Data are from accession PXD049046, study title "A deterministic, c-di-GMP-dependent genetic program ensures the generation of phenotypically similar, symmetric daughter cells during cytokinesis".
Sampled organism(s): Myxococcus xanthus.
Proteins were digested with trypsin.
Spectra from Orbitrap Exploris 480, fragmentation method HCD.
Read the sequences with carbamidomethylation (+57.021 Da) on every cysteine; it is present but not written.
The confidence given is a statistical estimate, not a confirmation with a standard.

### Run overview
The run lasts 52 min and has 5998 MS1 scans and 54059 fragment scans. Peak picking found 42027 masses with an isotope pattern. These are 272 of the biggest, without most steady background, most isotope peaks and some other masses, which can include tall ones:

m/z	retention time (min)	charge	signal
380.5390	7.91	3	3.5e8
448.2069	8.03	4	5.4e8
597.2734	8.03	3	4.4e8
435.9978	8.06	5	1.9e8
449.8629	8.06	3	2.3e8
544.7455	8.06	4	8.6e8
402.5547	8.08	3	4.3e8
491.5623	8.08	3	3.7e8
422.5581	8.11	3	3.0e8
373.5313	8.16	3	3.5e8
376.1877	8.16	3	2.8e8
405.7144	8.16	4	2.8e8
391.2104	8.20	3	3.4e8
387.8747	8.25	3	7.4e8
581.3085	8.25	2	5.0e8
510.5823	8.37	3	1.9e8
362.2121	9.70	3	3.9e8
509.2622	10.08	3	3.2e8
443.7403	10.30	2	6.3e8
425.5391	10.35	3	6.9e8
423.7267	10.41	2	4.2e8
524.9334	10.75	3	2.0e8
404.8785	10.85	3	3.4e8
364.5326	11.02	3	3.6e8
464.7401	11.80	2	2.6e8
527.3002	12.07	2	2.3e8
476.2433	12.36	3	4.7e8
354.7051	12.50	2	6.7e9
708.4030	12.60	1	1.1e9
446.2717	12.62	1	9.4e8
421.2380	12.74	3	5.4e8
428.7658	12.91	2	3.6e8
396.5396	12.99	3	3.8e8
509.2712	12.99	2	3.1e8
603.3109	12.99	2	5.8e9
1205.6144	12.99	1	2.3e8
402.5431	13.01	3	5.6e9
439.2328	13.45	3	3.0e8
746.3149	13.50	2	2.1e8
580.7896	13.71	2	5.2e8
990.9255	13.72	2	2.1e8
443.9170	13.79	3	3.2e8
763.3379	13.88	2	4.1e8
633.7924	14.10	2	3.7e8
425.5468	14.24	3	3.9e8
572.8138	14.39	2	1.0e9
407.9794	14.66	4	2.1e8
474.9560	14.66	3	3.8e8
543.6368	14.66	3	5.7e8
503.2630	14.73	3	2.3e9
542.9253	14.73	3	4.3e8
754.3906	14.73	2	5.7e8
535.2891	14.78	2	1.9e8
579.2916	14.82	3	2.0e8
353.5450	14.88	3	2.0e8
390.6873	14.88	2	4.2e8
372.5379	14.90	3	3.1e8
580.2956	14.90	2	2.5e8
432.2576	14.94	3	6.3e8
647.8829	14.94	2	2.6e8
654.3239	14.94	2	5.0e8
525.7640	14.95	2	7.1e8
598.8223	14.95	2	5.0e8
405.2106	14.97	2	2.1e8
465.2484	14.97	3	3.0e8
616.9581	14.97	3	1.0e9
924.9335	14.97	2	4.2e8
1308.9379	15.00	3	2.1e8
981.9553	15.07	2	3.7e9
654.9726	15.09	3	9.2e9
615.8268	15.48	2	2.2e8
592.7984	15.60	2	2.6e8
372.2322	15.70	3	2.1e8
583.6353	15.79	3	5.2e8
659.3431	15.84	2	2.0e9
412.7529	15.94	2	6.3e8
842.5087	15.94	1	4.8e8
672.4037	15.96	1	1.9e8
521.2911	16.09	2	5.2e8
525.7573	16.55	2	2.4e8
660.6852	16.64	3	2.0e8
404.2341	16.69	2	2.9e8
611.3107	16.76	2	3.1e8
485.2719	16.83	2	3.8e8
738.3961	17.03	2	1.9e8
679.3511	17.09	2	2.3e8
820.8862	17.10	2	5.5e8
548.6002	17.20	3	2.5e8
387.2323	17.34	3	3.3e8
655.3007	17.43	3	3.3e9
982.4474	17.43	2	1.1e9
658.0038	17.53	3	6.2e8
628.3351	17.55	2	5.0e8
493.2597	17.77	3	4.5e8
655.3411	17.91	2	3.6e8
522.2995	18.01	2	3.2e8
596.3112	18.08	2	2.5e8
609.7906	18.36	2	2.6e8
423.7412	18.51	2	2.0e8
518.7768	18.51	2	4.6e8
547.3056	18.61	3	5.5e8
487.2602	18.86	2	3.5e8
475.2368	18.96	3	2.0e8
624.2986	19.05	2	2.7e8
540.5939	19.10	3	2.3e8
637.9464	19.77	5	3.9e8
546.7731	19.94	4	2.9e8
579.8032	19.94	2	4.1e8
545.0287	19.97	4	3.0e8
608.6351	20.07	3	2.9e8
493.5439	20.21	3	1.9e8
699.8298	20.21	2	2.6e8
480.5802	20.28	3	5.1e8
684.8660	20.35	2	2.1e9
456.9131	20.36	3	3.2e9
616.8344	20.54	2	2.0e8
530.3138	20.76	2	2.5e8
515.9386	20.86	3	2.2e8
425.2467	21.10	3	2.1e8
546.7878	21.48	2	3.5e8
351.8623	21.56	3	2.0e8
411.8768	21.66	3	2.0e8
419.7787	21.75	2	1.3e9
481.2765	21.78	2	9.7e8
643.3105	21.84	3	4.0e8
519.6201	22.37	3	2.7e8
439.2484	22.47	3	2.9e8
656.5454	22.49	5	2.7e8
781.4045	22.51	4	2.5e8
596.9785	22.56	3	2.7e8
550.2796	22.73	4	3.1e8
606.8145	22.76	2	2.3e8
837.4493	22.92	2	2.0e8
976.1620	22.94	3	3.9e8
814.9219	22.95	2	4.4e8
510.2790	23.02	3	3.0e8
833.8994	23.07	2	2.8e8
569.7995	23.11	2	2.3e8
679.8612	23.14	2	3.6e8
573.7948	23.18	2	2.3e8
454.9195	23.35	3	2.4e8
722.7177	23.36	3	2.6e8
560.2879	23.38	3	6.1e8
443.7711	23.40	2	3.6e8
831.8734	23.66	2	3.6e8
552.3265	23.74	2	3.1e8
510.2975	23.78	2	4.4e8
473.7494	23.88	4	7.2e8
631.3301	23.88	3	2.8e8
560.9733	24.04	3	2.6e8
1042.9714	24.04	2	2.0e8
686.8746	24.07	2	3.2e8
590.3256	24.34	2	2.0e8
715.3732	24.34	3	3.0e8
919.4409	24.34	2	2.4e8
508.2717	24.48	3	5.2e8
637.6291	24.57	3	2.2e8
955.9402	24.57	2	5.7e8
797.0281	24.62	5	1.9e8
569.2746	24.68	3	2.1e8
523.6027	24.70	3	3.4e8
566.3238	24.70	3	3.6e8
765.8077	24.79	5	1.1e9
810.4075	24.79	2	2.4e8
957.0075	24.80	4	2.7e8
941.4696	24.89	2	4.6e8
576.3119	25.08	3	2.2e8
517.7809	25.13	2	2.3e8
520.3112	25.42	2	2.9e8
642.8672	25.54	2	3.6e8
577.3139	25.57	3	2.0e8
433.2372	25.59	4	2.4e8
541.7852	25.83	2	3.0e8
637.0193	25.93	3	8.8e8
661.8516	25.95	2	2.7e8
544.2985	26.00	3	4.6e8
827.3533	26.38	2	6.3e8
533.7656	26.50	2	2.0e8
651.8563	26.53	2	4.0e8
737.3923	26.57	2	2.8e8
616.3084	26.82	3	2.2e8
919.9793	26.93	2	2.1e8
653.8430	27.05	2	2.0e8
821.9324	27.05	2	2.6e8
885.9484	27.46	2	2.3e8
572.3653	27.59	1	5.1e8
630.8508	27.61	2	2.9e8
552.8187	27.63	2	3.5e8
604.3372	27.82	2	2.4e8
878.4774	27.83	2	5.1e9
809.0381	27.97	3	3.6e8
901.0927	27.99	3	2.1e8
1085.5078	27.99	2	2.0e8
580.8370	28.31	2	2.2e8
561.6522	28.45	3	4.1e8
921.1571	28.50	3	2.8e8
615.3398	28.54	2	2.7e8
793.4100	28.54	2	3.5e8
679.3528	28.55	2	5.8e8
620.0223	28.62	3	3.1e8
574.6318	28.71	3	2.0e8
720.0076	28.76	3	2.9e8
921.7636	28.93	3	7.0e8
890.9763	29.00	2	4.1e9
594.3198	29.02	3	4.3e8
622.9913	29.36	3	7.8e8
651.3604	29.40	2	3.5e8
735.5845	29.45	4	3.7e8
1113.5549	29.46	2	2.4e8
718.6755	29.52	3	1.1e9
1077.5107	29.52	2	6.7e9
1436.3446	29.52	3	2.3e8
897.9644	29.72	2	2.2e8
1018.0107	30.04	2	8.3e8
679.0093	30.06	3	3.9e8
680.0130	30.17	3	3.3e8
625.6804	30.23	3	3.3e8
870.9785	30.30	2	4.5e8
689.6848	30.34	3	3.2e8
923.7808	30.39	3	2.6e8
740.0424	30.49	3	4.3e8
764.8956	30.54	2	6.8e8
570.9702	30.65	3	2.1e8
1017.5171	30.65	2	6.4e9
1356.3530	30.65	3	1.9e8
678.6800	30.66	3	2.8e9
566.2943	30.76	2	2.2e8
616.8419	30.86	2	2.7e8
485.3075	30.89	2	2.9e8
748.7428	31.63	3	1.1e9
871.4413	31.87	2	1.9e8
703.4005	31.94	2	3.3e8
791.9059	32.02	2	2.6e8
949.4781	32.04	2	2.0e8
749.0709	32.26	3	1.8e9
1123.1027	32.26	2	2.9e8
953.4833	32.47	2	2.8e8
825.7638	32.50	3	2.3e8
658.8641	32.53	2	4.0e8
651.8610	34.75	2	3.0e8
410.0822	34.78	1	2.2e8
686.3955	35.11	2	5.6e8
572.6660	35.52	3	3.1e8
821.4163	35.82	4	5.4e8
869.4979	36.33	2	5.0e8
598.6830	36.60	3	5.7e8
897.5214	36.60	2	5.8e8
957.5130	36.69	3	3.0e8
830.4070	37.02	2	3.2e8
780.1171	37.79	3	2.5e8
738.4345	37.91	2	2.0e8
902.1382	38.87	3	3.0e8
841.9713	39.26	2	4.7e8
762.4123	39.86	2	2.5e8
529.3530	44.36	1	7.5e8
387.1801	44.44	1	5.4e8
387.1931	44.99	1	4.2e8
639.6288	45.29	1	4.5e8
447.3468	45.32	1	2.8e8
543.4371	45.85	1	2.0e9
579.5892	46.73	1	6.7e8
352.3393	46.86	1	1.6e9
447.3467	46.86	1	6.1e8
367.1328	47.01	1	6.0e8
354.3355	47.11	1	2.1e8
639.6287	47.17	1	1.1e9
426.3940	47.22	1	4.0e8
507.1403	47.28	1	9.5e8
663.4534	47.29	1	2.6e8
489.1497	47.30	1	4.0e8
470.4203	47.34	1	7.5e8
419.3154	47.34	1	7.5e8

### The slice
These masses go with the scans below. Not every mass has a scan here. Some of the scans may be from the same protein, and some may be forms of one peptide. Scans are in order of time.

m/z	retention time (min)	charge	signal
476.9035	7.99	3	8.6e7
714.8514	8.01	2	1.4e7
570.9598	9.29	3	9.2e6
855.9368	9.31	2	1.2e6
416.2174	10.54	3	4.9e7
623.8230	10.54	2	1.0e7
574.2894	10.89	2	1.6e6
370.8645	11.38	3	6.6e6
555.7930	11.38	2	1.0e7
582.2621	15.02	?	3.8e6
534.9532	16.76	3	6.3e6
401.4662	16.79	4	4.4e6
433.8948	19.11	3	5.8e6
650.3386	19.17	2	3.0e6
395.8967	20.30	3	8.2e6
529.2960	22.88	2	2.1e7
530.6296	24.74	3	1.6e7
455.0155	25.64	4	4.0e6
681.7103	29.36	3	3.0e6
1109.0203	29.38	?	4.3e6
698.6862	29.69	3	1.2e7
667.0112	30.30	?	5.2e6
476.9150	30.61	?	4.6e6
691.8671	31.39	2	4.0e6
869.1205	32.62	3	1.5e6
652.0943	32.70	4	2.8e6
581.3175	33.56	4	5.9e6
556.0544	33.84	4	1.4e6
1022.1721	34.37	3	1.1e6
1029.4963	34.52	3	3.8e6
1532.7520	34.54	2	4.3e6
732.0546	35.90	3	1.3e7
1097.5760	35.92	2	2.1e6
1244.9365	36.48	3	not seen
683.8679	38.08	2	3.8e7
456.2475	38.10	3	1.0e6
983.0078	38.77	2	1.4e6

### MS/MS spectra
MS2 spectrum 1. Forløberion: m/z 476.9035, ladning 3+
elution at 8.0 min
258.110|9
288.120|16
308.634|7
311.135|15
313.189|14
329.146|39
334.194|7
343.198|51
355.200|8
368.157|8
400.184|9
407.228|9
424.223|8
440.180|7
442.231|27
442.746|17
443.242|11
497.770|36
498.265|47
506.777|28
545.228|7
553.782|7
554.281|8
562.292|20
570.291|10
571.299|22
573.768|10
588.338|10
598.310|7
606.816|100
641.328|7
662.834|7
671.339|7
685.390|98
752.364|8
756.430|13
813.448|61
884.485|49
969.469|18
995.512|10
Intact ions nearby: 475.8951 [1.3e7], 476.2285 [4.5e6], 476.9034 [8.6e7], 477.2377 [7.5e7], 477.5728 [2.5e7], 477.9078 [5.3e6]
Sequences that fit:
- SEAEQAGAPSKEPK, confident, 99%
Fragment matches: 258.11 -> int EQ, 288.12 -> b3+, 311.14 -> int AEQ-H2O, 313.19 -> int PSK, 329.15 -> int AEQ, 334.19 -> y6-H2O++, 343.20 -> y6++, 355.20 -> y3-H2O+, 400.18 -> int AEQA, 407.23 -> y8++, 442.23 -> int PSKE, 442.75 -> y9++, 497.77 -> y10-H2O++, 498.27 -> y10-NH3++, 506.78 -> y10++, 562.29 -> y11-H2O++, 571.30 -> y11++, 588.34 -> y5+, 606.82 -> y12++, 671.34 -> y13++, 685.39 -> y6+, 756.43 -> y7+, 813.45 -> y8+, 884.49 -> y9+, 995.51 -> y10-NH3+

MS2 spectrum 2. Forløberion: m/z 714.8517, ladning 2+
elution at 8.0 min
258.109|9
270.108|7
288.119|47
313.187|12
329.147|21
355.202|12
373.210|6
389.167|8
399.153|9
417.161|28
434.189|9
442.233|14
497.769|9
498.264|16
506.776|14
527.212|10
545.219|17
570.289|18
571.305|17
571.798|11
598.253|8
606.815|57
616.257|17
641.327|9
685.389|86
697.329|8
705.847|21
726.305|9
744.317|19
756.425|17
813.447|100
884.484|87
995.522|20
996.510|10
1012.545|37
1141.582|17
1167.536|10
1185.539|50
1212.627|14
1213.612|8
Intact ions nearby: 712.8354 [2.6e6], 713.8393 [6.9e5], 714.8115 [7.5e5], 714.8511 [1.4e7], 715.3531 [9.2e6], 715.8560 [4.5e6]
The same neutral mass as scan 1, at another charge and at about the same time. The peaks in common include scan 1's b3+, y6+, y7+, y8+, y9+, y10++ and y12++.
Sequences that fit:
- SEAEQAGAPSKEPK, confident, 99%
Fragment matches: 258.11 -> int EQ, 270.11 -> b3-H2O+, 288.12 -> b3+, 313.19 -> int PSK, 329.15 -> int AEQ, 355.20 -> y3-H2O+, 373.21 -> y3+, 389.17 -> a4+, 399.15 -> b4-H2O+, 417.16 -> b4+, 442.23 -> int PSKE, 497.77 -> y10-H2O++, 498.26 -> y10-NH3++, 506.78 -> y10++, 527.21 -> b5-H2O+, 545.22 -> b5+, 598.25 -> b6-H2O+, 606.82 -> y12++, 616.26 -> b6+, 685.39 -> y6+, 705.85 -> precursor-H2O++, 726.31 -> b8-H2O+, 744.32 -> b8+, 756.43 -> y7+, 813.45 -> y8+, 884.48 -> y9+, 995.52 -> y10-NH3+, 1012.55 -> y10+, 1141.58 -> y11+, 1167.54 -> b12-H2O+, 1185.54 -> b12+, 1212.63 -> y12+

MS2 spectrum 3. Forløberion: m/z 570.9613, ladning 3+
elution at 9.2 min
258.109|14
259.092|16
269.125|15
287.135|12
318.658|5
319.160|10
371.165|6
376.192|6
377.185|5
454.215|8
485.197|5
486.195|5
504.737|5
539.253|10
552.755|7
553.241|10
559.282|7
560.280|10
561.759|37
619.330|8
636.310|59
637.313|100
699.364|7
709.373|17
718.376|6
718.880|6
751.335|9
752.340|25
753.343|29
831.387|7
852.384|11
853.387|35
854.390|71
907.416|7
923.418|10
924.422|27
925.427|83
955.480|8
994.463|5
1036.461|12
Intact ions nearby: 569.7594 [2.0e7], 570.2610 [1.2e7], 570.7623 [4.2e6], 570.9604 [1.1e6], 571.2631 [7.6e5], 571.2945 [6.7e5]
Sequences that fit:
- KLEQAEQQKGPPTQE, fairly confident, 90%
Fragment matches: 258.11 -> y2-H2O+, 259.09 -> y2-NH3+, 619.33 -> b11++, 699.36 -> b6+, 709.37 -> b13-H2O++, 718.38 -> b13++, 718.88 -> b13++ iso1, 955.48 -> b8+
Looks chimeric with: NTATDPYSGGR, 2+, precursor 569.76. Ions: 287.14 -> b3+, 376.19 -> y4+, 636.31 -> y6+, 751.34 -> y7+, 852.38 -> y8+, 923.42 -> y9+

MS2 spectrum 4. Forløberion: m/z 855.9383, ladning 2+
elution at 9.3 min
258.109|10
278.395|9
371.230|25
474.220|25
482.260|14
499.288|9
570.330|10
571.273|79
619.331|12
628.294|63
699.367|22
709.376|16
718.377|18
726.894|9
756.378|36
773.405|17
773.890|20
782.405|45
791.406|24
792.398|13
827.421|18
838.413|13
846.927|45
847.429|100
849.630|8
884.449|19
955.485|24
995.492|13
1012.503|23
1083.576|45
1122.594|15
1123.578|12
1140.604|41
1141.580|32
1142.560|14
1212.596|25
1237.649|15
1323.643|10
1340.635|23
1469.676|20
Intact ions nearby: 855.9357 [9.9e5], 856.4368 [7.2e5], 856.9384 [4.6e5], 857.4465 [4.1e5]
The same neutral mass as scan 3, in a different charge state and at about the same time. Recurring here: that scan's b6+, b8+, b11++ and b13++.
Sequences that fit:
- KLEQAEQQKGPPTQE, confident, 99%
Fragment matches: 258.11 -> y2-H2O+, 371.23 -> b3+, 474.22 -> y4+, 482.26 -> b4-NH3+, 499.29 -> b4+, 570.33 -> b5+, 571.27 -> y5+, 619.33 -> b11++, 628.29 -> y6+, 699.37 -> b6+, 709.38 -> b13-H2O++, 718.38 -> b13++, 756.38 -> y7+, 773.41 -> b14-H2O++, 773.89 -> b14-NH3++, 782.41 -> b14++, 827.42 -> b7+, 846.93 -> precursor-H2O++, 847.43 -> precursor-NH3++, 884.45 -> y8+, 955.49 -> b8+, 995.49 -> y9-NH3+, 1012.50 -> y9+, 1083.58 -> b9+, 1122.59 -> b10-H2O+, 1123.58 -> b10-NH3+, 1140.60 -> b10+, 1212.60 -> y11+, 1237.65 -> b11+, 1323.64 -> y12-NH3+, 1340.64 -> y12+, 1469.68 -> y13+

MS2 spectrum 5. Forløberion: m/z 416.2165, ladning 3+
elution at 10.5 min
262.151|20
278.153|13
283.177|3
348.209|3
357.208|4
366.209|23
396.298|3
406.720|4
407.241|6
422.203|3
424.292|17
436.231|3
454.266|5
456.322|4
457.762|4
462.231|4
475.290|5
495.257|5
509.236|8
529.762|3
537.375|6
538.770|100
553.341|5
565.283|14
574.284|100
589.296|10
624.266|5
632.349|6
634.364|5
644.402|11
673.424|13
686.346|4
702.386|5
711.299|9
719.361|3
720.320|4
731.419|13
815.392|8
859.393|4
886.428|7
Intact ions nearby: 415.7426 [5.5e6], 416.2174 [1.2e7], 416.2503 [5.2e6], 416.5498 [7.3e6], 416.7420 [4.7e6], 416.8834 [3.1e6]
Sequences that fit:
- VASIREEAESR, confident, 99%
Fragment matches: 262.15 -> y2+, 462.23 -> y4+, 495.26 -> y8++, 529.76 -> y9-H2O++, 538.77 -> y9++, 565.28 -> y10-H2O++, 574.28 -> y10++, 720.32 -> y6+, 859.39 -> y7-NH3+

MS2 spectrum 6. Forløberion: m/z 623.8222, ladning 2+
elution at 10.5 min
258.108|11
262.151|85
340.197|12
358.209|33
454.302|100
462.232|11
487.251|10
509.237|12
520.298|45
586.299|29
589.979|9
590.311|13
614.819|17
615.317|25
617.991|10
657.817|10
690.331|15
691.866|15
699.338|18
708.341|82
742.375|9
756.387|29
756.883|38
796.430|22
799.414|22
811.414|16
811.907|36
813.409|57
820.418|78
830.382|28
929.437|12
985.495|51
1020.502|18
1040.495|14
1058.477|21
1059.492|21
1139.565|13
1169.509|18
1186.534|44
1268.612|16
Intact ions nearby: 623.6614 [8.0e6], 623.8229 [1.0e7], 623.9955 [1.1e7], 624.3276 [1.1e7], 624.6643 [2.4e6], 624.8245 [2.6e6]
Sequences that fit:
- VASIREEAESR, tentative, 60%
- another sequence or form, tentative, 40%
Fragment matches: 262.15 -> y2+, 462.23 -> y4+, 614.82 -> precursor-H2O++, 615.32 -> precursor-NH3++, 985.50 -> b9+, 1059.49 -> y9-NH3+

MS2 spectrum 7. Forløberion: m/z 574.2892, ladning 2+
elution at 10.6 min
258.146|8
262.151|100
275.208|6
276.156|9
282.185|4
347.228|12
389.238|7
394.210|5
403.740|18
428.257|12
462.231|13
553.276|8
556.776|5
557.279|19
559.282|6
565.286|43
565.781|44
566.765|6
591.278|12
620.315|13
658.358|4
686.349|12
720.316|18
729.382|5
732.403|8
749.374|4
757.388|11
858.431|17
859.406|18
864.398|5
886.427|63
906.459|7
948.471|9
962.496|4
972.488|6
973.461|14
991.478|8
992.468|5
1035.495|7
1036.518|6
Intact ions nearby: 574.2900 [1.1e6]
Compared with scan 5, the neutral mass is about 99.06 Da lighter. Recurring here: that scan's y2+, y4+ and y6+.
Sequences that fit:
- ASIREEAESR, confident, 99%
Fragment matches: 262.15 -> y2+, 428.26 -> b4+, 462.23 -> y4+, 565.29 -> precursor-H2O++, 565.78 -> precursor-NH3++, 591.28 -> y5+, 686.35 -> b6+, 720.32 -> y6+, 757.39 -> b7+, 858.43 -> a8+, 886.43 -> b8+, 972.49 -> y8-NH3+, 973.46 -> b9+

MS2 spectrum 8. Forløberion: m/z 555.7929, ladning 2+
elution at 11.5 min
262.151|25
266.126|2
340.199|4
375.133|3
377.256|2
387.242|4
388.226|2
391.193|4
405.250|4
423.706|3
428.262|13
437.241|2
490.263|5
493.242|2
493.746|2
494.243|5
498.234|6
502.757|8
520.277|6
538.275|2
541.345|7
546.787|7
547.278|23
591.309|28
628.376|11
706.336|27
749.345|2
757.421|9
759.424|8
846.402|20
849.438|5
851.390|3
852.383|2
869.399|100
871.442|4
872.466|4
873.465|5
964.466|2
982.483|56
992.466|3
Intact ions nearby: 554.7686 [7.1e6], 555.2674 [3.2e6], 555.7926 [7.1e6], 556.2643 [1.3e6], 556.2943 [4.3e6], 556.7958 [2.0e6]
Sequences that fit:
- KLYDTVESR, confident, 99%
Fragment matches: 262.15 -> y2+, 377.26 -> a3+, 387.24 -> b3-H2O+, 388.23 -> b3-NH3+, 391.19 -> y3+, 405.25 -> b3+, 490.26 -> y4+, 520.28 -> b4+, 546.79 -> precursor-H2O++, 547.28 -> precursor-NH3++, 591.31 -> y5+, 706.34 -> y6+, 849.44 -> b7+, 851.39 -> y7-H2O+, 869.40 -> y7+, 964.47 -> y8-H2O+, 982.48 -> y8+

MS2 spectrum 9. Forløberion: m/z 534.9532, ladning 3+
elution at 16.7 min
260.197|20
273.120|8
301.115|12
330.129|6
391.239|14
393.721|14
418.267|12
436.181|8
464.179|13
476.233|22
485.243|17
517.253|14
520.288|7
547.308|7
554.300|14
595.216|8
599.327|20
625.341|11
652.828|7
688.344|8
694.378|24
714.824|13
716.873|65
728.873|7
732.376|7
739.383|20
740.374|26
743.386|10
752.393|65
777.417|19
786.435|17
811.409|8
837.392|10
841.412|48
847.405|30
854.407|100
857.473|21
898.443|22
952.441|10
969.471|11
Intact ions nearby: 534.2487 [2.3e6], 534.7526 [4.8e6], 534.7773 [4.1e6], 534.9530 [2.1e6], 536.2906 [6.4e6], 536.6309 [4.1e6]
Sequences that fit:
- VASIREEAESRLDK, tentative, 60%
- another sequence or form, tentative, 40%
Fragment matches: 716.87 -> y12++, 728.87 -> b13++, 743.39 -> y13-H2O++, 752.39 -> y13++

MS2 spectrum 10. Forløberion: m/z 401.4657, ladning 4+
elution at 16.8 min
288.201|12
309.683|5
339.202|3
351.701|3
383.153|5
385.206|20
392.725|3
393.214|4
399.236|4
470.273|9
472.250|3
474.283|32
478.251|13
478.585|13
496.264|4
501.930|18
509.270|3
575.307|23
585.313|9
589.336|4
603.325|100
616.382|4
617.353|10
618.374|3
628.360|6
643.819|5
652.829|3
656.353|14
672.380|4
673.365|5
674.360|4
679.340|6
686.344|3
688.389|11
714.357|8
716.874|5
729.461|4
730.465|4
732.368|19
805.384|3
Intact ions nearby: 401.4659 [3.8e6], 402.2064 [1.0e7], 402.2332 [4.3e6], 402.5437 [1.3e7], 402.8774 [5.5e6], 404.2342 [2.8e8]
Sequences that fit:
- VASIREEAESRLDK, fairly confident, 90%
Fragment matches: 309.68 -> y5++, 393.21 -> b7++, 478.25 -> y12+++, 478.59 -> y12+++ iso1, 501.93 -> y13+++, 673.37 -> y11++, 716.87 -> y12++

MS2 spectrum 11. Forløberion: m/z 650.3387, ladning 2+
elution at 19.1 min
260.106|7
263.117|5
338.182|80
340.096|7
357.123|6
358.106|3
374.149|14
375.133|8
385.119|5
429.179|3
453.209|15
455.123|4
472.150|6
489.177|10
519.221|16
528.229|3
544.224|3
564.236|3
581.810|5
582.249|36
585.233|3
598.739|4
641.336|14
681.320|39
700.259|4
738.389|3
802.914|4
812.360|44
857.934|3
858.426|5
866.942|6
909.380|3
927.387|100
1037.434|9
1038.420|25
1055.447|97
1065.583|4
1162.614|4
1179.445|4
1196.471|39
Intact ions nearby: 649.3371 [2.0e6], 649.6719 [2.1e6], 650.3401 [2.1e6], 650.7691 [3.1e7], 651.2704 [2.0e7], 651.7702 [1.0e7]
Sequences that fit:
- HPGESISGFIQK, tentative, 60%
- another sequence or form, tentative, 40%
Fragment matches: 581.81 -> y11++, 641.34 -> precursor-H2O++, 1162.61 -> y11+
Looks chimeric with: NMQDMVEDYR, 2+, precursor 650.77. Ions: 338.18 -> y2+, 374.15 -> b3+, 453.21 -> y3+, 489.18 -> b4+, 582.25 -> y4+, 681.32 -> y5+, 812.36 -> y6+, 927.39 -> y7+, 1055.45 -> y8+

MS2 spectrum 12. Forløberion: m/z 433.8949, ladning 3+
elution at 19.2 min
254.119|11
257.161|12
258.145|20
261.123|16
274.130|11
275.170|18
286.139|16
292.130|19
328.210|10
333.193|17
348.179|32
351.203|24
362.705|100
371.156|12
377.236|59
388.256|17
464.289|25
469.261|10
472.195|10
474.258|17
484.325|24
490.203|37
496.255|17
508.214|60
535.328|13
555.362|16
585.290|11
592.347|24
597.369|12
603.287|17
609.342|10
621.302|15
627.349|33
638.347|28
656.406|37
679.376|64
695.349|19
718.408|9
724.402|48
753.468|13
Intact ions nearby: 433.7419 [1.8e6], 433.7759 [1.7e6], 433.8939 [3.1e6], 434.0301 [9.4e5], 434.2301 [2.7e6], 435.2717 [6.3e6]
Sequences that fit:
- HPGESISGFIQK, confident, 99%
Fragment matches: 257.16 -> y2-H2O+, 258.15 -> y2-NH3+, 274.13 -> b3-H2O+, 275.17 -> y2+, 292.13 -> int SGF, 371.16 -> int PGES, 388.26 -> y3+, 490.20 -> b5-H2O+, 496.26 -> y9-NH3++, 508.21 -> b5+, 535.33 -> y4+, 592.35 -> y5+, 603.29 -> b6-H2O+, 621.30 -> b6+, 679.38 -> y6+

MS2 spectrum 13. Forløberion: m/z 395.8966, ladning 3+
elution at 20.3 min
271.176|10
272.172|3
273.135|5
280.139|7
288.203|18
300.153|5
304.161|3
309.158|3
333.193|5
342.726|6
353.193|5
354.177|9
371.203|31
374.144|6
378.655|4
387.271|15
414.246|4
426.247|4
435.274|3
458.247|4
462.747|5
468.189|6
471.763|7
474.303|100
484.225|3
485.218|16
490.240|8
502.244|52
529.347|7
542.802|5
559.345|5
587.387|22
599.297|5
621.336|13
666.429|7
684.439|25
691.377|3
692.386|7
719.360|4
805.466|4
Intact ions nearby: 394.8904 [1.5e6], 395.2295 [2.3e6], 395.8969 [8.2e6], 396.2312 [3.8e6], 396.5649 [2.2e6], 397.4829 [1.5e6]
Sequences that fit:
- KNQMPLSVLR, confident, 99%
Fragment matches: 271.18 -> y2-NH3+, 288.20 -> y2+, 300.15 -> b5++, 342.73 -> y6++, 353.19 -> b3-H2O+, 354.18 -> b3-NH3+, 371.20 -> b3+, 387.27 -> y3+, 474.30 -> y4+, 485.22 -> b4-NH3+, 502.24 -> b4+, 587.39 -> y5+, 599.30 -> b5+, 666.43 -> y6-H2O+, 684.44 -> y6+

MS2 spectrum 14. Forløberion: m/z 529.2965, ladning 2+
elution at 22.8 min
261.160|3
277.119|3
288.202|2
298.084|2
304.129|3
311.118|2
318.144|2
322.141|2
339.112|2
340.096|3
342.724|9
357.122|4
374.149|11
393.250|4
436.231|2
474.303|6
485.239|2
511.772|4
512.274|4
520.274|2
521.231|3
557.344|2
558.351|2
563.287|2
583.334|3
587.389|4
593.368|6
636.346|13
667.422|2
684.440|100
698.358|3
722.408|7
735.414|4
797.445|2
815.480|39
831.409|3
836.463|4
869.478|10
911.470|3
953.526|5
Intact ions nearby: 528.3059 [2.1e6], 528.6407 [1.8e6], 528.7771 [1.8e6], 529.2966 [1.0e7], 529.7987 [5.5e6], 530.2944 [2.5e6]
Relative to scan 13, the neutral mass is about 128.09 Da lighter. Recurring here: scan 13's y2+, y4+, y5+, y6+ and y6++. Moved by the same mass: that scan's b4+ to 374.15 (b3+ here).
Sequences that fit:
- NQMPLSVLR, confident, 99%
Fragment matches: 288.20 -> y2+, 342.72 -> y6++, 357.12 -> b3-NH3+, 374.15 -> b3+, 474.30 -> y4+, 587.39 -> y5+, 684.44 -> y6+, 815.48 -> y7+

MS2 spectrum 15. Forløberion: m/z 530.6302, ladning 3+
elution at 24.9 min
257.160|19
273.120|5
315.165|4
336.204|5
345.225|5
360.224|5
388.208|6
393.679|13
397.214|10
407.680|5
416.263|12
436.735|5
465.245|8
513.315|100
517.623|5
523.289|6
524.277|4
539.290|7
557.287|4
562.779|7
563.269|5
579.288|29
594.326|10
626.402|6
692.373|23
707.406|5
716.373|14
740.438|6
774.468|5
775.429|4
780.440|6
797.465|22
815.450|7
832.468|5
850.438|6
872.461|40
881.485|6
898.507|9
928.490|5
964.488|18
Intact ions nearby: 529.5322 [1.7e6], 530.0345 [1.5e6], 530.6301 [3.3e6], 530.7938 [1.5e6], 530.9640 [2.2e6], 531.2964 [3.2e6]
Sequences that fit:
- HVVENLTGNLPALGR, confident, 99%
Fragment matches: 257.16 -> y5++, 273.12 -> int TGN, 336.20 -> b3+, 345.23 -> y3+, 388.21 -> b7-H2O++, 397.21 -> b7++, 416.26 -> y4+, 465.25 -> b4+, 513.32 -> y5+, 539.29 -> b10++, 579.29 -> b5+, 626.40 -> y6+, 692.37 -> b6+, 740.44 -> y7+, 780.44 -> y8-NH3+, 797.47 -> y8+, 850.44 -> b8+, 881.49 -> y9-NH3+, 898.51 -> y9+, 964.49 -> b9+

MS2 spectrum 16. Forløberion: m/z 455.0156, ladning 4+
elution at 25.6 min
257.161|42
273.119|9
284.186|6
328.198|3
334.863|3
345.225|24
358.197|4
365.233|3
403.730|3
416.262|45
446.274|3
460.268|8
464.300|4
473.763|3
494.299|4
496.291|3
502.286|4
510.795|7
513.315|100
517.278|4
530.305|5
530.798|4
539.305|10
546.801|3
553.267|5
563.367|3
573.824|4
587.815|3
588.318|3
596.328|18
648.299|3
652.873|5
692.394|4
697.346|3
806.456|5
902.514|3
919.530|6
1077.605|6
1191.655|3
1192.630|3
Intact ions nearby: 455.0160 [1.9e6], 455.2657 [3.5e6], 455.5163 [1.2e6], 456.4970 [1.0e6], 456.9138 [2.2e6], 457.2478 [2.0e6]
Relative to scan 15, this peptide measures about 227.16 Da heavier. The peaks in common include that scan's y3+, y4+, y5+ and y5++. Moved by the same mass, divided by the ion's charge: that scan's b3+ to 563.37 (b5+ here), b5+ to 806.46 (b7+ here), b6+ to 919.53 (b8+ here), b7++ to 510.80 (b9++ here), b8+ to 1077.61 (b10+ here).
Sequences that fit:
- VKHVVENLTGNLPALGR, confident, 99%
Fragment matches: 257.16 -> y5++, 273.12 -> int TGN, 328.20 -> y3-NH3+, 345.23 -> y3+, 365.23 -> b3+, 403.73 -> b7++, 416.26 -> y4+, 460.27 -> b8++, 464.30 -> b4+, 496.29 -> y5-NH3+, 502.29 -> b9-NH3++, 510.80 -> b9++, 513.32 -> y5+, 530.31 -> b10-H2O++, 530.80 -> b10-NH3++, 539.31 -> b10++, 563.37 -> b5+, 587.82 -> b11-NH3++, 588.32 -> b11-NH3++ iso1, 596.33 -> b11++, 652.87 -> b12++, 692.39 -> b13-H2O++, 806.46 -> b7+, 902.51 -> b8-NH3+, 919.53 -> b8+, 1077.61 -> b10+, 1191.66 -> b11+

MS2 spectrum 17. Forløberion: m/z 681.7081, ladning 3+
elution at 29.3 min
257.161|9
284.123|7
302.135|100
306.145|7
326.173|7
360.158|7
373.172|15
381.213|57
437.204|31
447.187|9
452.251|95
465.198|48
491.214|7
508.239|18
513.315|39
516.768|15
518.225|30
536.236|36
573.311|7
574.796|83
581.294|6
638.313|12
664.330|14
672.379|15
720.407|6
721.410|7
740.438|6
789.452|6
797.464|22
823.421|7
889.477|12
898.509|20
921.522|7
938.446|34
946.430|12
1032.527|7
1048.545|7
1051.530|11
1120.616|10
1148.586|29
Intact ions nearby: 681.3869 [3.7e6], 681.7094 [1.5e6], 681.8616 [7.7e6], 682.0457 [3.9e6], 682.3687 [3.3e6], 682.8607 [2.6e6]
Sequences that fit: not identified

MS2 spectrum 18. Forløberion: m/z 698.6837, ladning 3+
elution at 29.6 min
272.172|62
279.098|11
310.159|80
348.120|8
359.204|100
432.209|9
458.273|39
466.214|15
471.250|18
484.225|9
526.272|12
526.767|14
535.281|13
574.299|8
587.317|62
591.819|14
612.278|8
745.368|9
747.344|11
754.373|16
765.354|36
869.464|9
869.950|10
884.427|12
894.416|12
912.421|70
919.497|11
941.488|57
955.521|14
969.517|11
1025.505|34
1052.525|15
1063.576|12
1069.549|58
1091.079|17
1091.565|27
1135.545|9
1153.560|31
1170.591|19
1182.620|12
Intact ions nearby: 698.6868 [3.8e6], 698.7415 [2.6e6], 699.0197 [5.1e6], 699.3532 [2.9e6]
Sequences that fit:
- HPGESISGFIQK(bio)EVSPR, fairly confident, 90%
Fragment matches: 272.17 -> y2+, 359.20 -> y3+, 458.27 -> y4+, 466.21 -> int K(bio)E-H2O, 471.25 -> y6++, 484.23 -> int K(bio)E, 526.27 -> y7-H2O++, 526.77 -> y7-NH3++, 535.28 -> y7++, 587.32 -> y5+, 591.82 -> y8++, 612.28 -> int QK(bio)E, 745.37 -> b12-H2O++, 747.34 -> b8-H2O+, 754.37 -> b12++, 765.35 -> b8+, 884.43 -> a9+, 894.42 -> b9-H2O+, 912.42 -> b9+, 941.49 -> y6+, 1025.51 -> b10+, 1052.53 -> y7-NH3+, 1069.55 -> y7+, 1135.55 -> b11-H2O+, 1153.56 -> b11+

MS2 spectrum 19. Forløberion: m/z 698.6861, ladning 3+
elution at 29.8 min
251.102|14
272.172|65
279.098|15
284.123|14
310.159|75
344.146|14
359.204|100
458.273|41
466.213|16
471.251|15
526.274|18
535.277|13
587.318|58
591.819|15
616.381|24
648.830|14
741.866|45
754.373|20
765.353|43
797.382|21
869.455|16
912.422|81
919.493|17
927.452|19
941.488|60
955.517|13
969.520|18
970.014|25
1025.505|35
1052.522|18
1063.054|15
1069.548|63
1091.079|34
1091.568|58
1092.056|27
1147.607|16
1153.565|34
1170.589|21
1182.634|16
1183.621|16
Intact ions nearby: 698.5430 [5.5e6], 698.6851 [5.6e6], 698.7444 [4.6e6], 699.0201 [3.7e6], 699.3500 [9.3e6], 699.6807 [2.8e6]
The same precursor as scan 18 and at about the same time. The peaks in common include that scan's y3+, y4+, y5+, y6+, y6++, y7+, y7++ and y8++.
Sequences that fit:
- HPGESISGFIQK(bio)EVSPR, fairly confident, 90%
Fragment matches: 272.17 -> y2+, 284.12 -> int PGE, 359.20 -> y3+, 458.27 -> y4+, 471.25 -> y6++, 526.27 -> y7-H2O++, 535.28 -> y7++, 587.32 -> y5+, 591.82 -> y8++, 754.37 -> b12++, 765.35 -> b8+, 912.42 -> b9+, 941.49 -> y6+, 1025.51 -> b10+, 1052.52 -> y7-NH3+, 1069.55 -> y7+, 1153.57 -> b11+, 1182.63 -> y8+

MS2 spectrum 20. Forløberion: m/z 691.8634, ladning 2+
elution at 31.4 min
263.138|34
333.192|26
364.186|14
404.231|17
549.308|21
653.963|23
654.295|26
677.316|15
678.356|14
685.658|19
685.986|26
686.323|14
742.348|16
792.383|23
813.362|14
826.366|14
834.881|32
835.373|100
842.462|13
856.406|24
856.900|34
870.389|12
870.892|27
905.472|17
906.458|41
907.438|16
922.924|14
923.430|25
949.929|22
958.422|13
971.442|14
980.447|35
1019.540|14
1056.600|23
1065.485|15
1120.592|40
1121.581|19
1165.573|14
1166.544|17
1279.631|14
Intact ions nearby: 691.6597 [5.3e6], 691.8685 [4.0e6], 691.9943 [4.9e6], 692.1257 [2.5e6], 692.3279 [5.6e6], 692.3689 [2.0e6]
Sequences that fit:
- YVTLDEIAAM(ox)IK, fairly confident, 90%
Fragment matches: 263.14 -> b2+, 364.19 -> b3+, 549.31 -> y5+, 842.46 -> y8-CH4SO+, 906.46 -> y8+, 1019.54 -> y9+, 1120.59 -> y10+

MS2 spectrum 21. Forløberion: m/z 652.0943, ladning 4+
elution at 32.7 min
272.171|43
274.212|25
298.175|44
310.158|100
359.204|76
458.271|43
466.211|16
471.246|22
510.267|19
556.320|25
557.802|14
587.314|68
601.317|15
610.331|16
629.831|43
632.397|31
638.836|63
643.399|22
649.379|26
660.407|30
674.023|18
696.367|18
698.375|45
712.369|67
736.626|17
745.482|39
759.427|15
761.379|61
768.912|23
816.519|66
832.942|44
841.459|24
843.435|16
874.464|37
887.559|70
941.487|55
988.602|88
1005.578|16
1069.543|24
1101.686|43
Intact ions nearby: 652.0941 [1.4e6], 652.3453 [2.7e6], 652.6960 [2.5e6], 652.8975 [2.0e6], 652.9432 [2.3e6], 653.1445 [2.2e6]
Relative to scan 19, this peptide measures about 511.31 Da heavier. Shared peaks include that scan's y2+, y3+, y4+, y5+, y6+, y6++ and y7+.
Sequences that fit:
- EIIRHPGESISGFIQK(bio)EVSPR, fairly confident, 90%
Fragment matches: 272.17 -> y2+, 359.20 -> y3+, 458.27 -> y4+, 471.25 -> y6++, 510.27 -> b9++, 557.80 -> b10-H2O++, 587.31 -> y5+, 601.32 -> b11-H2O++, 610.33 -> b11++, 629.83 -> b12-H2O++, 638.84 -> b12++, 649.38 -> b5+, 712.37 -> b13++, 768.91 -> b14++, 832.94 -> b15++, 941.49 -> y6+, 1069.54 -> y7+

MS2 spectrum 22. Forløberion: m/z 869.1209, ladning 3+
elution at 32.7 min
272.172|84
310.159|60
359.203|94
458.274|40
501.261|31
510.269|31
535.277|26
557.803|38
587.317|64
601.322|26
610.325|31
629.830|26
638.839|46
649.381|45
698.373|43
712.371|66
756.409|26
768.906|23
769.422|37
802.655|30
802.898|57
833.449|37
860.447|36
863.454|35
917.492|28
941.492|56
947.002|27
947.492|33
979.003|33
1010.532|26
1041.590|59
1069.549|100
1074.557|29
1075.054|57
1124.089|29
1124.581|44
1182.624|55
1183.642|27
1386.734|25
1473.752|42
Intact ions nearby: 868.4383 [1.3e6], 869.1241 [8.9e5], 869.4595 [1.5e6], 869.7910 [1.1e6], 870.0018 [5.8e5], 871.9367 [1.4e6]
The same neutral mass as scan 21, in a different charge state and at about the same time. Recurring here: scan 21's b13++, b14++, y2+, y3+, y4+, y5+, y6+ and y7+.
Sequences that fit:
- EIIRHPGESISGFIQK(bio)EVSPR, fairly confident, 90%
Fragment matches: 272.17 -> y2+, 359.20 -> y3+, 458.27 -> y4+, 501.26 -> b9-H2O++, 510.27 -> b9++, 535.28 -> y7++, 557.80 -> b10-H2O++, 587.32 -> y5+, 601.32 -> b11-H2O++, 610.33 -> b11++, 629.83 -> b12-H2O++, 638.84 -> b12++, 649.38 -> b5+, 712.37 -> b13++, 768.91 -> b14++, 863.45 -> precursor-NH3+++, 941.49 -> y6+, 979.00 -> y16++, 1069.55 -> y7+, 1074.56 -> b17++, 1075.05 -> b17++ iso1, 1124.09 -> b18++, 1124.58 -> b18++ iso1, 1182.62 -> y8+, 1386.73 -> y10+, 1473.75 -> y11+

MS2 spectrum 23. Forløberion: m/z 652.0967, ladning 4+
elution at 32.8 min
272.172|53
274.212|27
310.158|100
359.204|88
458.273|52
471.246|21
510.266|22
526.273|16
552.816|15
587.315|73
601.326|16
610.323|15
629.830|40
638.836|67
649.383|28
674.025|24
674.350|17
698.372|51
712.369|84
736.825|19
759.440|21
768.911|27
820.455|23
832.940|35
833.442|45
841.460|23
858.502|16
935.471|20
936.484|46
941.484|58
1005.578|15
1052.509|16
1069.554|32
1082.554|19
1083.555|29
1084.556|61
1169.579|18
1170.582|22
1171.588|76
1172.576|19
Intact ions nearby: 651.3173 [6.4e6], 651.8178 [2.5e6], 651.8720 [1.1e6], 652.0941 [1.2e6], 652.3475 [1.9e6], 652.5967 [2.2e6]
The same precursor as scan 21 and at about the same time. Recurring here: scan 21's b15++, y2+, y3+, y4+, y5+, y6+, y6++ and y7+.
Sequences that fit:
- EIIRHPGESISGFIQK(bio)EVSPR, fairly confident, 90%
Fragment matches: 272.17 -> y2+, 359.20 -> y3+, 458.27 -> y4+, 471.25 -> y6++, 510.27 -> b9++, 526.27 -> y7-H2O++, 587.32 -> y5+, 610.32 -> b11++, 629.83 -> b12-H2O++, 638.84 -> b12++, 649.38 -> b5+, 712.37 -> b13++, 768.91 -> b14++, 832.94 -> b15++, 833.44 -> b15++ iso1, 941.48 -> y6+, 1052.51 -> y7-NH3+, 1069.55 -> y7+

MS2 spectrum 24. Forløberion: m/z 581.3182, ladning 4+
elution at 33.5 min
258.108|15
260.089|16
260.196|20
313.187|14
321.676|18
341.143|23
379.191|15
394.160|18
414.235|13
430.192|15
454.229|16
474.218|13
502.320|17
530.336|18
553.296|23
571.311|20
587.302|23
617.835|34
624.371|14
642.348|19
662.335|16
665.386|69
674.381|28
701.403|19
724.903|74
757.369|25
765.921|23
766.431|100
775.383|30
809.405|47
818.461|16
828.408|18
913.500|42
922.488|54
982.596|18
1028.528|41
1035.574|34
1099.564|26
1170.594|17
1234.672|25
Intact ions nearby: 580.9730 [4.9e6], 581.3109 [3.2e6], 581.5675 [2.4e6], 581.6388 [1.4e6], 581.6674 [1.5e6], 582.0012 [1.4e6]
Sequences that fit:
- TKEDLTSVTLAQIIFEEEKK, confident, 99%
Fragment matches: 313.19 -> int LAQ, 379.19 -> b7-H2O++, 414.24 -> int TLAQ, 474.22 -> b4+, 571.31 -> b11-H2O++, 587.30 -> b5+, 617.84 -> y10++, 662.34 -> y5+, 674.38 -> y11++, 724.90 -> y12++, 757.37 -> b7-H2O+, 765.92 -> y13-NH3++, 775.38 -> b7+, 809.41 -> y6+, 922.49 -> y7+, 1035.57 -> y8+, 1234.67 -> y10+
Looks chimeric with: VIDGSVAADFTYEIIK, 3+, precursor 580.97. Ions: 260.20 -> y2+, 502.32 -> y4+, 642.35 -> b7+, 665.39 -> y5+, 766.43 -> y6+, 828.41 -> b9+, 913.50 -> y7+, 1028.53 -> y8+, 1099.56 -> y9+

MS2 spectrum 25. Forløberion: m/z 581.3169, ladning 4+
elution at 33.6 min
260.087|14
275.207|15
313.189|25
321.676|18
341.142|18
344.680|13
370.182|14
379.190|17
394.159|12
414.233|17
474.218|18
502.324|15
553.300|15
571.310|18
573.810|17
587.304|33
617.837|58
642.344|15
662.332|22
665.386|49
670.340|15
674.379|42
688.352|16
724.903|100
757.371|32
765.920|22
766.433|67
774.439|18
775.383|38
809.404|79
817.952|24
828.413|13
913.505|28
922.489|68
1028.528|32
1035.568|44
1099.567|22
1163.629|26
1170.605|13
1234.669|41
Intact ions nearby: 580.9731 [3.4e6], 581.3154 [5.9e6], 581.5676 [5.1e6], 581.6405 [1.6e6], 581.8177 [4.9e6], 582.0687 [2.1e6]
Same precursor as scan 24 and at about the same time. Shared peaks include scan 24's y5+, y6+, y7+, y8+, y10+, y10++, y11++ and y12++.
Sequences that fit:
- TKEDLTSVTLAQIIFEEEKK, confident, 99%
Fragment matches: 275.21 -> y2+, 313.19 -> int LAQ, 344.68 -> b6++, 379.19 -> b7-H2O++, 414.23 -> int TLAQ, 474.22 -> b4+, 571.31 -> b11-H2O++, 573.81 -> y9-NH3++, 587.30 -> b5+, 617.84 -> y10++, 662.33 -> y5+, 670.34 -> b6-H2O+, 674.38 -> y11++, 688.35 -> b6+, 724.90 -> y12++, 757.37 -> b7-H2O+, 765.92 -> y13-NH3++, 774.44 -> y13++, 775.38 -> b7+, 809.40 -> y6+, 817.95 -> y14++, 922.49 -> y7+, 1035.57 -> y8+, 1163.63 -> y9+, 1234.67 -> y10+
Looks chimeric with: VIDGSVAADFTYEIIK, 3+, precursor 580.97. Ions: 502.32 -> y4+, 642.34 -> b7+, 665.39 -> y5+, 766.43 -> y6+, 828.41 -> b9+, 913.51 -> y7+, 1028.53 -> y8+, 1099.57 -> y9+, 1170.61 -> y10+

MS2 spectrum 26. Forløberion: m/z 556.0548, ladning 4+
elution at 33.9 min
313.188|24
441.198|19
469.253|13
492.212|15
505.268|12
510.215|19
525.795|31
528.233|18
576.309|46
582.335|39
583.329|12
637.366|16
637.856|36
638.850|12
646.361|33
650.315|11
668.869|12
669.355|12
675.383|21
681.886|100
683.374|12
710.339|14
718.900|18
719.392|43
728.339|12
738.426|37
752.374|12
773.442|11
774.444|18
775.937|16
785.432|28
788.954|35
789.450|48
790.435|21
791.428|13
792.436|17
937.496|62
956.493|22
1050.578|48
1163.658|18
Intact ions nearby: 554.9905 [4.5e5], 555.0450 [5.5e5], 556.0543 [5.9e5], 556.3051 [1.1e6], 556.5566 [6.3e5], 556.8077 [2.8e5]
Sequences that fit:
- EDLTSVTLAQIIFEEEKKK, fairly confident, 90%
Fragment matches: 313.19 -> int LAQ, 441.20 -> b4-H2O+, 469.25 -> y7++, 525.80 -> y8++, 528.23 -> b5-H2O+, 582.34 -> y9++, 637.37 -> y10-H2O++, 637.86 -> y10-NH3++, 646.36 -> y10++, 681.89 -> y11++, 728.34 -> b7-H2O+, 738.43 -> y12++, 788.95 -> y13++, 789.45 -> y13++ iso1, 790.44 -> y6+, 937.50 -> y7+, 1050.58 -> y8+, 1163.66 -> y9+

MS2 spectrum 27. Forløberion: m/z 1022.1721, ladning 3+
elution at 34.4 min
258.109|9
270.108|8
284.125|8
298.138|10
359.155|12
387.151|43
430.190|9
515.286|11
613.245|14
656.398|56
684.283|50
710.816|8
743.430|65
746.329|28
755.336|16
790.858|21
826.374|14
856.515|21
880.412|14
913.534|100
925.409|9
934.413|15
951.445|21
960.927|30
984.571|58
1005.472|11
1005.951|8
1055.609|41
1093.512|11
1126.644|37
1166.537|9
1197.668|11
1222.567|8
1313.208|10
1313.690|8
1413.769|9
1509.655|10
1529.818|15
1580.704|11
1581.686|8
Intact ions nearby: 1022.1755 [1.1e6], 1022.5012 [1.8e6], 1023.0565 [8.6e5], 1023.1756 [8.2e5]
Sequences that fit:
- AEGEPEAPVAAAEDTAAADTAAAAGLSPADLLK, confident, 99%
Fragment matches: 258.11 -> b3+, 284.13 -> int GEP, 298.14 -> int PEA, 359.16 -> a4+, 387.15 -> b4+, 613.25 -> b6+, 656.40 -> y6+, 684.28 -> b7+, 743.43 -> y7+, 856.52 -> y8+, 880.41 -> b9+, 913.53 -> y9+, 951.45 -> b10+, 984.57 -> y10+, 1055.61 -> y11+, 1093.51 -> b12+, 1126.64 -> y12+, 1222.57 -> b13+, 1413.77 -> y15+, 1509.66 -> b16+, 1580.70 -> b17+

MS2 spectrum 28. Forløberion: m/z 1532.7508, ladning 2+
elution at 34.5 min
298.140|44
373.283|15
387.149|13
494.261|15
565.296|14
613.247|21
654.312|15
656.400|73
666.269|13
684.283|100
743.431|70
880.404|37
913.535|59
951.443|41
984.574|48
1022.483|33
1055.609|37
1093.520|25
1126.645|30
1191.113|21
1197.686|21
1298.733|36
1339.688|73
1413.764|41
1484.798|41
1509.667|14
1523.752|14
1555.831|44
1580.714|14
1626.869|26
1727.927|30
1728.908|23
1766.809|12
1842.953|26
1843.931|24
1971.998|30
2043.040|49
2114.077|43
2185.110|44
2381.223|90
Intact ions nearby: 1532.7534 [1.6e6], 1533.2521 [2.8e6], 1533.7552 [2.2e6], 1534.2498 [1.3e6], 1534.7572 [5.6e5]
The same neutral mass as scan 27, in a different charge state and at about the same time. The peaks in common include that scan's b17+, y6+, y7+, y9+, y10+, y11+, y12+ and y15+.
Sequences that fit:
- AEGEPEAPVAAAEDTAAADTAAAAGLSPADLLK, confident, 99%
Fragment matches: 298.14 -> int PEA, 373.28 -> y3+, 387.15 -> b4+, 494.26 -> int PEAPV, 565.30 -> int PEAPVA, 613.25 -> b6+, 656.40 -> y6+, 666.27 -> b7-H2O+, 684.28 -> b7+, 743.43 -> y7+, 880.40 -> b9+, 913.54 -> y9+, 951.44 -> b10+, 984.57 -> y10+, 1022.48 -> b11+, 1055.61 -> y11+, 1093.52 -> b12+, 1126.65 -> y12+, 1191.11 -> y26++, 1197.69 -> y13+, 1298.73 -> y14+, 1339.69 -> y29++, 1413.76 -> y15+, 1484.80 -> y16+, 1509.67 -> b16+, 1523.75 -> precursor-H2O++, 1555.83 -> y17+, 1580.71 -> b17+, 1626.87 -> y18+, 1727.93 -> y19+, 1842.95 -> y20+, 1972.00 -> y21+, 2043.04 -> y22+, 2114.08 -> y23+, 2185.11 -> y24+, 2381.22 -> y26+

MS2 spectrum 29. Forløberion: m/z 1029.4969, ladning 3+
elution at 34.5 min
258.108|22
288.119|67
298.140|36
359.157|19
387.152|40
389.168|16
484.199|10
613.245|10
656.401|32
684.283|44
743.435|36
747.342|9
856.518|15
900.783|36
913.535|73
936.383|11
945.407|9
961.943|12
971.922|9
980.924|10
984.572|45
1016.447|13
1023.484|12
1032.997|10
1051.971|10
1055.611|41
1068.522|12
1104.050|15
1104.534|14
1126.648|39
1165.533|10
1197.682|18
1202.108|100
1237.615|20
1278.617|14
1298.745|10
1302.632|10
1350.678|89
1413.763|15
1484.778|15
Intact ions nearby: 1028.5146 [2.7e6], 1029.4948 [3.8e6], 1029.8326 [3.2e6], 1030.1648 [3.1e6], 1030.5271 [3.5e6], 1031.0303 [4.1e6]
Against scan 27, the neutral mass is about 21.97 Da heavier. The peaks in common include that scan's y6+, y7+, y8+, y9+, y10+, y11+, y12+ and y15+.
Sequences that fit:
- AEGEPEAPVAAAEDTAAADTAAAAGLSPADLLK with a sodium ion in place of a proton (+21.982 Da) (unlocalised), fairly confident, 90%
Fragment matches: 258.11 -> b3+, 288.12 -> int DTA, 298.14 -> int PEA, 359.16 -> a4+, 387.15 -> b4+, 484.20 -> b5+, 613.25 -> b6+, 656.40 -> y6+, 684.28 -> b7+, 743.44 -> y7+, 856.52 -> y8+, 913.54 -> y9+, 984.57 -> y10+, 1023.48 -> precursor-H2O+++, 1033.00 -> y22++, 1055.61 -> y11+, 1068.52 -> y23++, 1104.05 -> y24++, 1126.65 -> y12+, 1197.68 -> y13+, 1202.11 -> y26++, 1237.62 -> y27++, 1298.75 -> y14+, 1350.68 -> y29++, 1413.76 -> y15+, 1484.78 -> y16+

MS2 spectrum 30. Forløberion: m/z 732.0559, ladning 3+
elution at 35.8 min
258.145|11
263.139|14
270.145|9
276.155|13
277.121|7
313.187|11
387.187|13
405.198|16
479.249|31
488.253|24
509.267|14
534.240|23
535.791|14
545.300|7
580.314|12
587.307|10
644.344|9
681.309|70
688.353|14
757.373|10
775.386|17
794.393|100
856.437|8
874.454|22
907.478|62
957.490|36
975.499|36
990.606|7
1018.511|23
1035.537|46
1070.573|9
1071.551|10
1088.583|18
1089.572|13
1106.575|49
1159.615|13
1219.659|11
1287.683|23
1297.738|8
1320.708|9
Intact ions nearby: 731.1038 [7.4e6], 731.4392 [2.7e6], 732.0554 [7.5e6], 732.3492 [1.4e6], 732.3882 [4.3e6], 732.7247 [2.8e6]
Relative to scan 25, the neutral mass is about 128.09 Da lighter. Shared peaks include scan 25's b5+, b6+ and b7+. Shifted by that mass: that scan's y5+ to 534.24 (y4+ here), y6+ to 681.31 (y5+ here), y7+ to 794.39 (y6+ here), y8+ to 907.48 (y7+ here), y9+ to 1035.54 (y8+ here).
Sequences that fit:
- TKEDLTSVTLAQIIFEEEK, confident, 99%
Fragment matches: 258.15 -> y2-H2O+, 276.16 -> y2+, 277.12 -> int FE, 313.19 -> int LAQ, 387.19 -> y3-H2O+, 405.20 -> y3+, 479.25 -> b9-H2O++, 488.25 -> b9++, 509.27 -> y8-H2O++, 534.24 -> y4+, 535.79 -> b10-H2O++, 580.31 -> b11++, 587.31 -> b5+, 644.34 -> b12++, 681.31 -> y5+, 688.35 -> b6+, 757.37 -> b7-H2O+, 775.39 -> b7+, 794.39 -> y6+, 856.44 -> b8-H2O+, 874.45 -> b8+, 907.48 -> y7+, 957.49 -> b9-H2O+, 975.50 -> b9+, 1018.51 -> y8-NH3+, 1035.54 -> y8+, 1070.57 -> b10-H2O+, 1071.55 -> b10-NH3+, 1088.58 -> b10+, 1106.58 -> y9+, 1159.62 -> b11+, 1219.66 -> y10+, 1287.68 -> b12+, 1320.71 -> y11+

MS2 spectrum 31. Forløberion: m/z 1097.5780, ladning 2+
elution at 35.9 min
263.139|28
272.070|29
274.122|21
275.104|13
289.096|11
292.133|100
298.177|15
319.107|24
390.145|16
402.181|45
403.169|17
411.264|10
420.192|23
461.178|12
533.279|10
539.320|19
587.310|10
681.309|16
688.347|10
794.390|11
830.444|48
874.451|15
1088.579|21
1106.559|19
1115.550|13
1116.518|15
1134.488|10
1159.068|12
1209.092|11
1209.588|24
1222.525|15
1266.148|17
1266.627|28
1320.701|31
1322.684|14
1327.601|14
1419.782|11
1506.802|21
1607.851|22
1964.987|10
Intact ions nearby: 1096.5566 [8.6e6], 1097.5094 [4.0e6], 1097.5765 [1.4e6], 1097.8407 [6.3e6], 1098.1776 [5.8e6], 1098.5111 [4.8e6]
Same neutral mass as scan 30, in a different charge state and at about the same time. Shared peaks include scan 30's b5+, b6+, b8+, b10+, y5+, y6+, y9+ and y11+.
Sequences that fit:
- TKEDLTSVTLAQIIFEEEK, fairly confident, 90%
Fragment matches: 587.31 -> b5+, 681.31 -> y5+, 688.35 -> b6+, 794.39 -> y6+, 874.45 -> b8+, 1088.58 -> b10+, 1106.56 -> y9+, 1320.70 -> y11+, 1419.78 -> y12+, 1506.80 -> y13+, 1607.85 -> y14+, 1964.99 -> y17+

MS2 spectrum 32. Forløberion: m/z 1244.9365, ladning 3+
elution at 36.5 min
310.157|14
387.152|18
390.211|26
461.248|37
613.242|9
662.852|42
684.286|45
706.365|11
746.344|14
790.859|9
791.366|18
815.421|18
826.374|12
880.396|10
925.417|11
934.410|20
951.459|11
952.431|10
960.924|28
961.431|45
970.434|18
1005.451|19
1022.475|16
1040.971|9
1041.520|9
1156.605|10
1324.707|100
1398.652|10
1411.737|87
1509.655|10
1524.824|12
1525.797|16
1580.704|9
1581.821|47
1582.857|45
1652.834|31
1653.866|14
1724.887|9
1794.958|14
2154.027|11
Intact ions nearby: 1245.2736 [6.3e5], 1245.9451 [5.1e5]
Against scan 27, this peptide measures about 668.29 Da heavier. Shared peaks include that scan's b4+, b6+, b7+, b9+, b10+, b16+ and b17+. Shifted by that mass: scan 27's y6+ to 1324.71 (y10+ here), y7+ to 1411.74 (y11+ here), y8+ to 1524.82 (y12+ here), y9+ to 1581.82 (y13+ here), y12+ to 1794.96 (y16+ here).
Sequences that fit:
- AEGEPEAPVAAAEDTAAADTAAAAGLSPADLLK(bio)ASQR, fairly confident, 90%
Fragment matches: 387.15 -> b4+, 390.21 -> y3+, 461.25 -> y4+, 613.24 -> b6+, 662.85 -> y10++, 684.29 -> b7+, 706.37 -> y11++, 815.42 -> y5+, 880.40 -> b9+, 951.46 -> b10+, 1022.48 -> b11+, 1041.52 -> y19++, 1156.61 -> y8+, 1324.71 -> y10+, 1411.74 -> y11+, 1509.66 -> b16+, 1524.82 -> y12+, 1580.70 -> b17+, 1581.82 -> y13+, 1794.96 -> y16+

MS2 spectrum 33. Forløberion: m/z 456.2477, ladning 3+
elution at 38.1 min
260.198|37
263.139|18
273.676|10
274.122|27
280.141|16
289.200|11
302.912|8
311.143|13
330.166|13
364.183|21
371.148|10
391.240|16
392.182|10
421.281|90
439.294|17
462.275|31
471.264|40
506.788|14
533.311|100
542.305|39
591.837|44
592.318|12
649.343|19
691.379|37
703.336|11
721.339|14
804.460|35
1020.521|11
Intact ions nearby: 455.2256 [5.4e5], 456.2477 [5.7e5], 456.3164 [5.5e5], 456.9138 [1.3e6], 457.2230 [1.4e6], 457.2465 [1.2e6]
Against scan 20, the neutral mass is about 15.99 Da lighter. Recurring here: scan 20's b2+ and b3+. Moved by the same mass: scan 20's y5+ to 533.31.
Sequences that fit:
- YVTLDEIAAMIK, confident, 99%
Fragment matches: 260.20 -> y2+, 263.14 -> b2+, 274.12 -> int AAM, 330.17 -> int TLD, 364.18 -> b3+, 391.24 -> y3+, 462.28 -> y4+, 533.31 -> y5+, 703.34 -> b6-H2O+, 721.34 -> b6+

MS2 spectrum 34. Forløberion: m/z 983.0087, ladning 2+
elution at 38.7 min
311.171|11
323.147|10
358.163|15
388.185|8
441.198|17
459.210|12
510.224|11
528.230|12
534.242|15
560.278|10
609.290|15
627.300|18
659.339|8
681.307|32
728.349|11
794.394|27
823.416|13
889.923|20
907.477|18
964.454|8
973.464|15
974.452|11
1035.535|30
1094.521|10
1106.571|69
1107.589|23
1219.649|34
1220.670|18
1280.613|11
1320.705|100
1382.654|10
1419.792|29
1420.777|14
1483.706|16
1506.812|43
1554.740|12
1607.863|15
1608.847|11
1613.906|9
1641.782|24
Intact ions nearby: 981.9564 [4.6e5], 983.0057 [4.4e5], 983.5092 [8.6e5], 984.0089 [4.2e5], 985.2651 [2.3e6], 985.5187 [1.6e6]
Relative to scan 31, the neutral mass is about 229.14 Da lighter. The peaks in common include scan 31's y5+, y6+, y9+, y11+, y12+, y13+ and y14+. Shifted by that mass: that scan's b5+ to 358.16 (b3+ here), b6+ to 459.21 (b4+ here).
Sequences that fit:
- EDLTSVTLAQIIFEEEK, confident, 99%
Fragment matches: 358.16 -> b3+, 441.20 -> b4-H2O+, 459.21 -> b4+, 528.23 -> b5-H2O+, 534.24 -> y4+, 627.30 -> b6-H2O+, 681.31 -> y5+, 728.35 -> b7-H2O+, 794.39 -> y6+, 907.48 -> y7+, 1035.54 -> y8+, 1106.57 -> y9+, 1219.65 -> y10+, 1320.71 -> y11+, 1419.79 -> y12+, 1506.81 -> y13+, 1607.86 -> y14+

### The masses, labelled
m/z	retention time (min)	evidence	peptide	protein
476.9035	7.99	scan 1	SEAEQAGAPSKEPK	Transcriptional regulator (Q1D072)
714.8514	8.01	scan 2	SEAEQAGAPSKEPK	Transcriptional regulator (Q1D072)
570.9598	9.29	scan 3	KLEQAEQQKGPPTQE	Transcriptional regulator (Q1D072)
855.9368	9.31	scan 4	KLEQAEQQKGPPTQE	Transcriptional regulator (Q1D072)
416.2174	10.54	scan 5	VASIREEAESR	Transcriptional regulator (Q1D072)
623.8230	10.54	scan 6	VASIREEAESR (uncertain)	Transcriptional regulator (Q1D072), if the peptide is right
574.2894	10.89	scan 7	ASIREEAESR	Transcriptional regulator (Q1D072)
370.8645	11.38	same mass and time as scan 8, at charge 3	KLYDTVESR	Transcriptional regulator (Q1D072)
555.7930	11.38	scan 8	KLYDTVESR	Transcriptional regulator (Q1D072)
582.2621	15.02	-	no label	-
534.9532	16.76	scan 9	VASIREEAESRLDK (uncertain)	Transcriptional regulator (Q1D072), if the peptide is right
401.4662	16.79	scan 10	VASIREEAESRLDK	Transcriptional regulator (Q1D072)
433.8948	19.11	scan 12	HPGESISGFIQK	Transcriptional regulator (Q1D072)
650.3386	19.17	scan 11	HPGESISGFIQK (uncertain)	Transcriptional regulator (Q1D072), if the peptide is right
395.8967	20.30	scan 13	KNQMPLSVLR	Transcriptional regulator (Q1D072)
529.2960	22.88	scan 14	NQMPLSVLR	Transcriptional regulator (Q1D072)
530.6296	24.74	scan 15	HVVENLTGNLPALGR	Transcriptional regulator (Q1D072)
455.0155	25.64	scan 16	VKHVVENLTGNLPALGR	Transcriptional regulator (Q1D072)
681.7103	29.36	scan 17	no label	-
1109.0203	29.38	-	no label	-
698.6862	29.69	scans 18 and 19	HPGESISGFIQK(bio)EVSPR	Transcriptional regulator (Q1D072)
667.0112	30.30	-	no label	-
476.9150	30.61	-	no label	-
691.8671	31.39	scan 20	YVTLDEIAAM(ox)IK	Transcriptional regulator (Q1D072)
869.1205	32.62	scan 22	EIIRHPGESISGFIQK(bio)EVSPR	Transcriptional regulator (Q1D072)
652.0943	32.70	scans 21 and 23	EIIRHPGESISGFIQK(bio)EVSPR	Transcriptional regulator (Q1D072)
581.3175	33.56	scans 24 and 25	TKEDLTSVTLAQIIFEEEKK	Transcriptional regulator (Q1D072)
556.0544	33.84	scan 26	EDLTSVTLAQIIFEEEKKK	Transcriptional regulator (Q1D072)
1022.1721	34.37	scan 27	AEGEPEAPVAAAEDTAAADTAAAAGLSPADLLK	Transcriptional regulator (Q1D072)
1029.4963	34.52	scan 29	AEGEPEAPVAAAEDTAAADTAAAAGLSPADLLK plus a sodium ion in place of a proton (+21.982 Da), site not determined	Transcriptional regulator (Q1D072)
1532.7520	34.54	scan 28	AEGEPEAPVAAAEDTAAADTAAAAGLSPADLLK	Transcriptional regulator (Q1D072)
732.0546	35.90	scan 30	TKEDLTSVTLAQIIFEEEK	Transcriptional regulator (Q1D072)
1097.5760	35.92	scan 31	TKEDLTSVTLAQIIFEEEK	Transcriptional regulator (Q1D072)
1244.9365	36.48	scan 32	AEGEPEAPVAAAEDTAAADTAAAAGLSPADLLK(bio)ASQR	Transcriptional regulator (Q1D072)
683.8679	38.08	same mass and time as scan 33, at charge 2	YVTLDEIAAMIK	Transcriptional regulator (Q1D072)
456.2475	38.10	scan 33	YVTLDEIAAMIK	Transcriptional regulator (Q1D072)
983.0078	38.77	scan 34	EDLTSVTLAQIIFEEEK	Transcriptional regulator (Q1D072)

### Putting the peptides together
- Scans 1, 2, 3, 4, 5, 7, 8, 10, 12, 13, 14, 15, 16, 18, 19, 20, 21, 22, 23, 24, 25, 26, 27, 28, 29, 30, 31, 32, 33 and 34: 20 peptides of Transcriptional regulator (MXAN_5814, Q1D072). These scans cover residues 2-15, 24-44, 56-120, 131-167, 180-196 and 211-225 of its 225 residues. Scans 6, 9 and 11 may belong here too.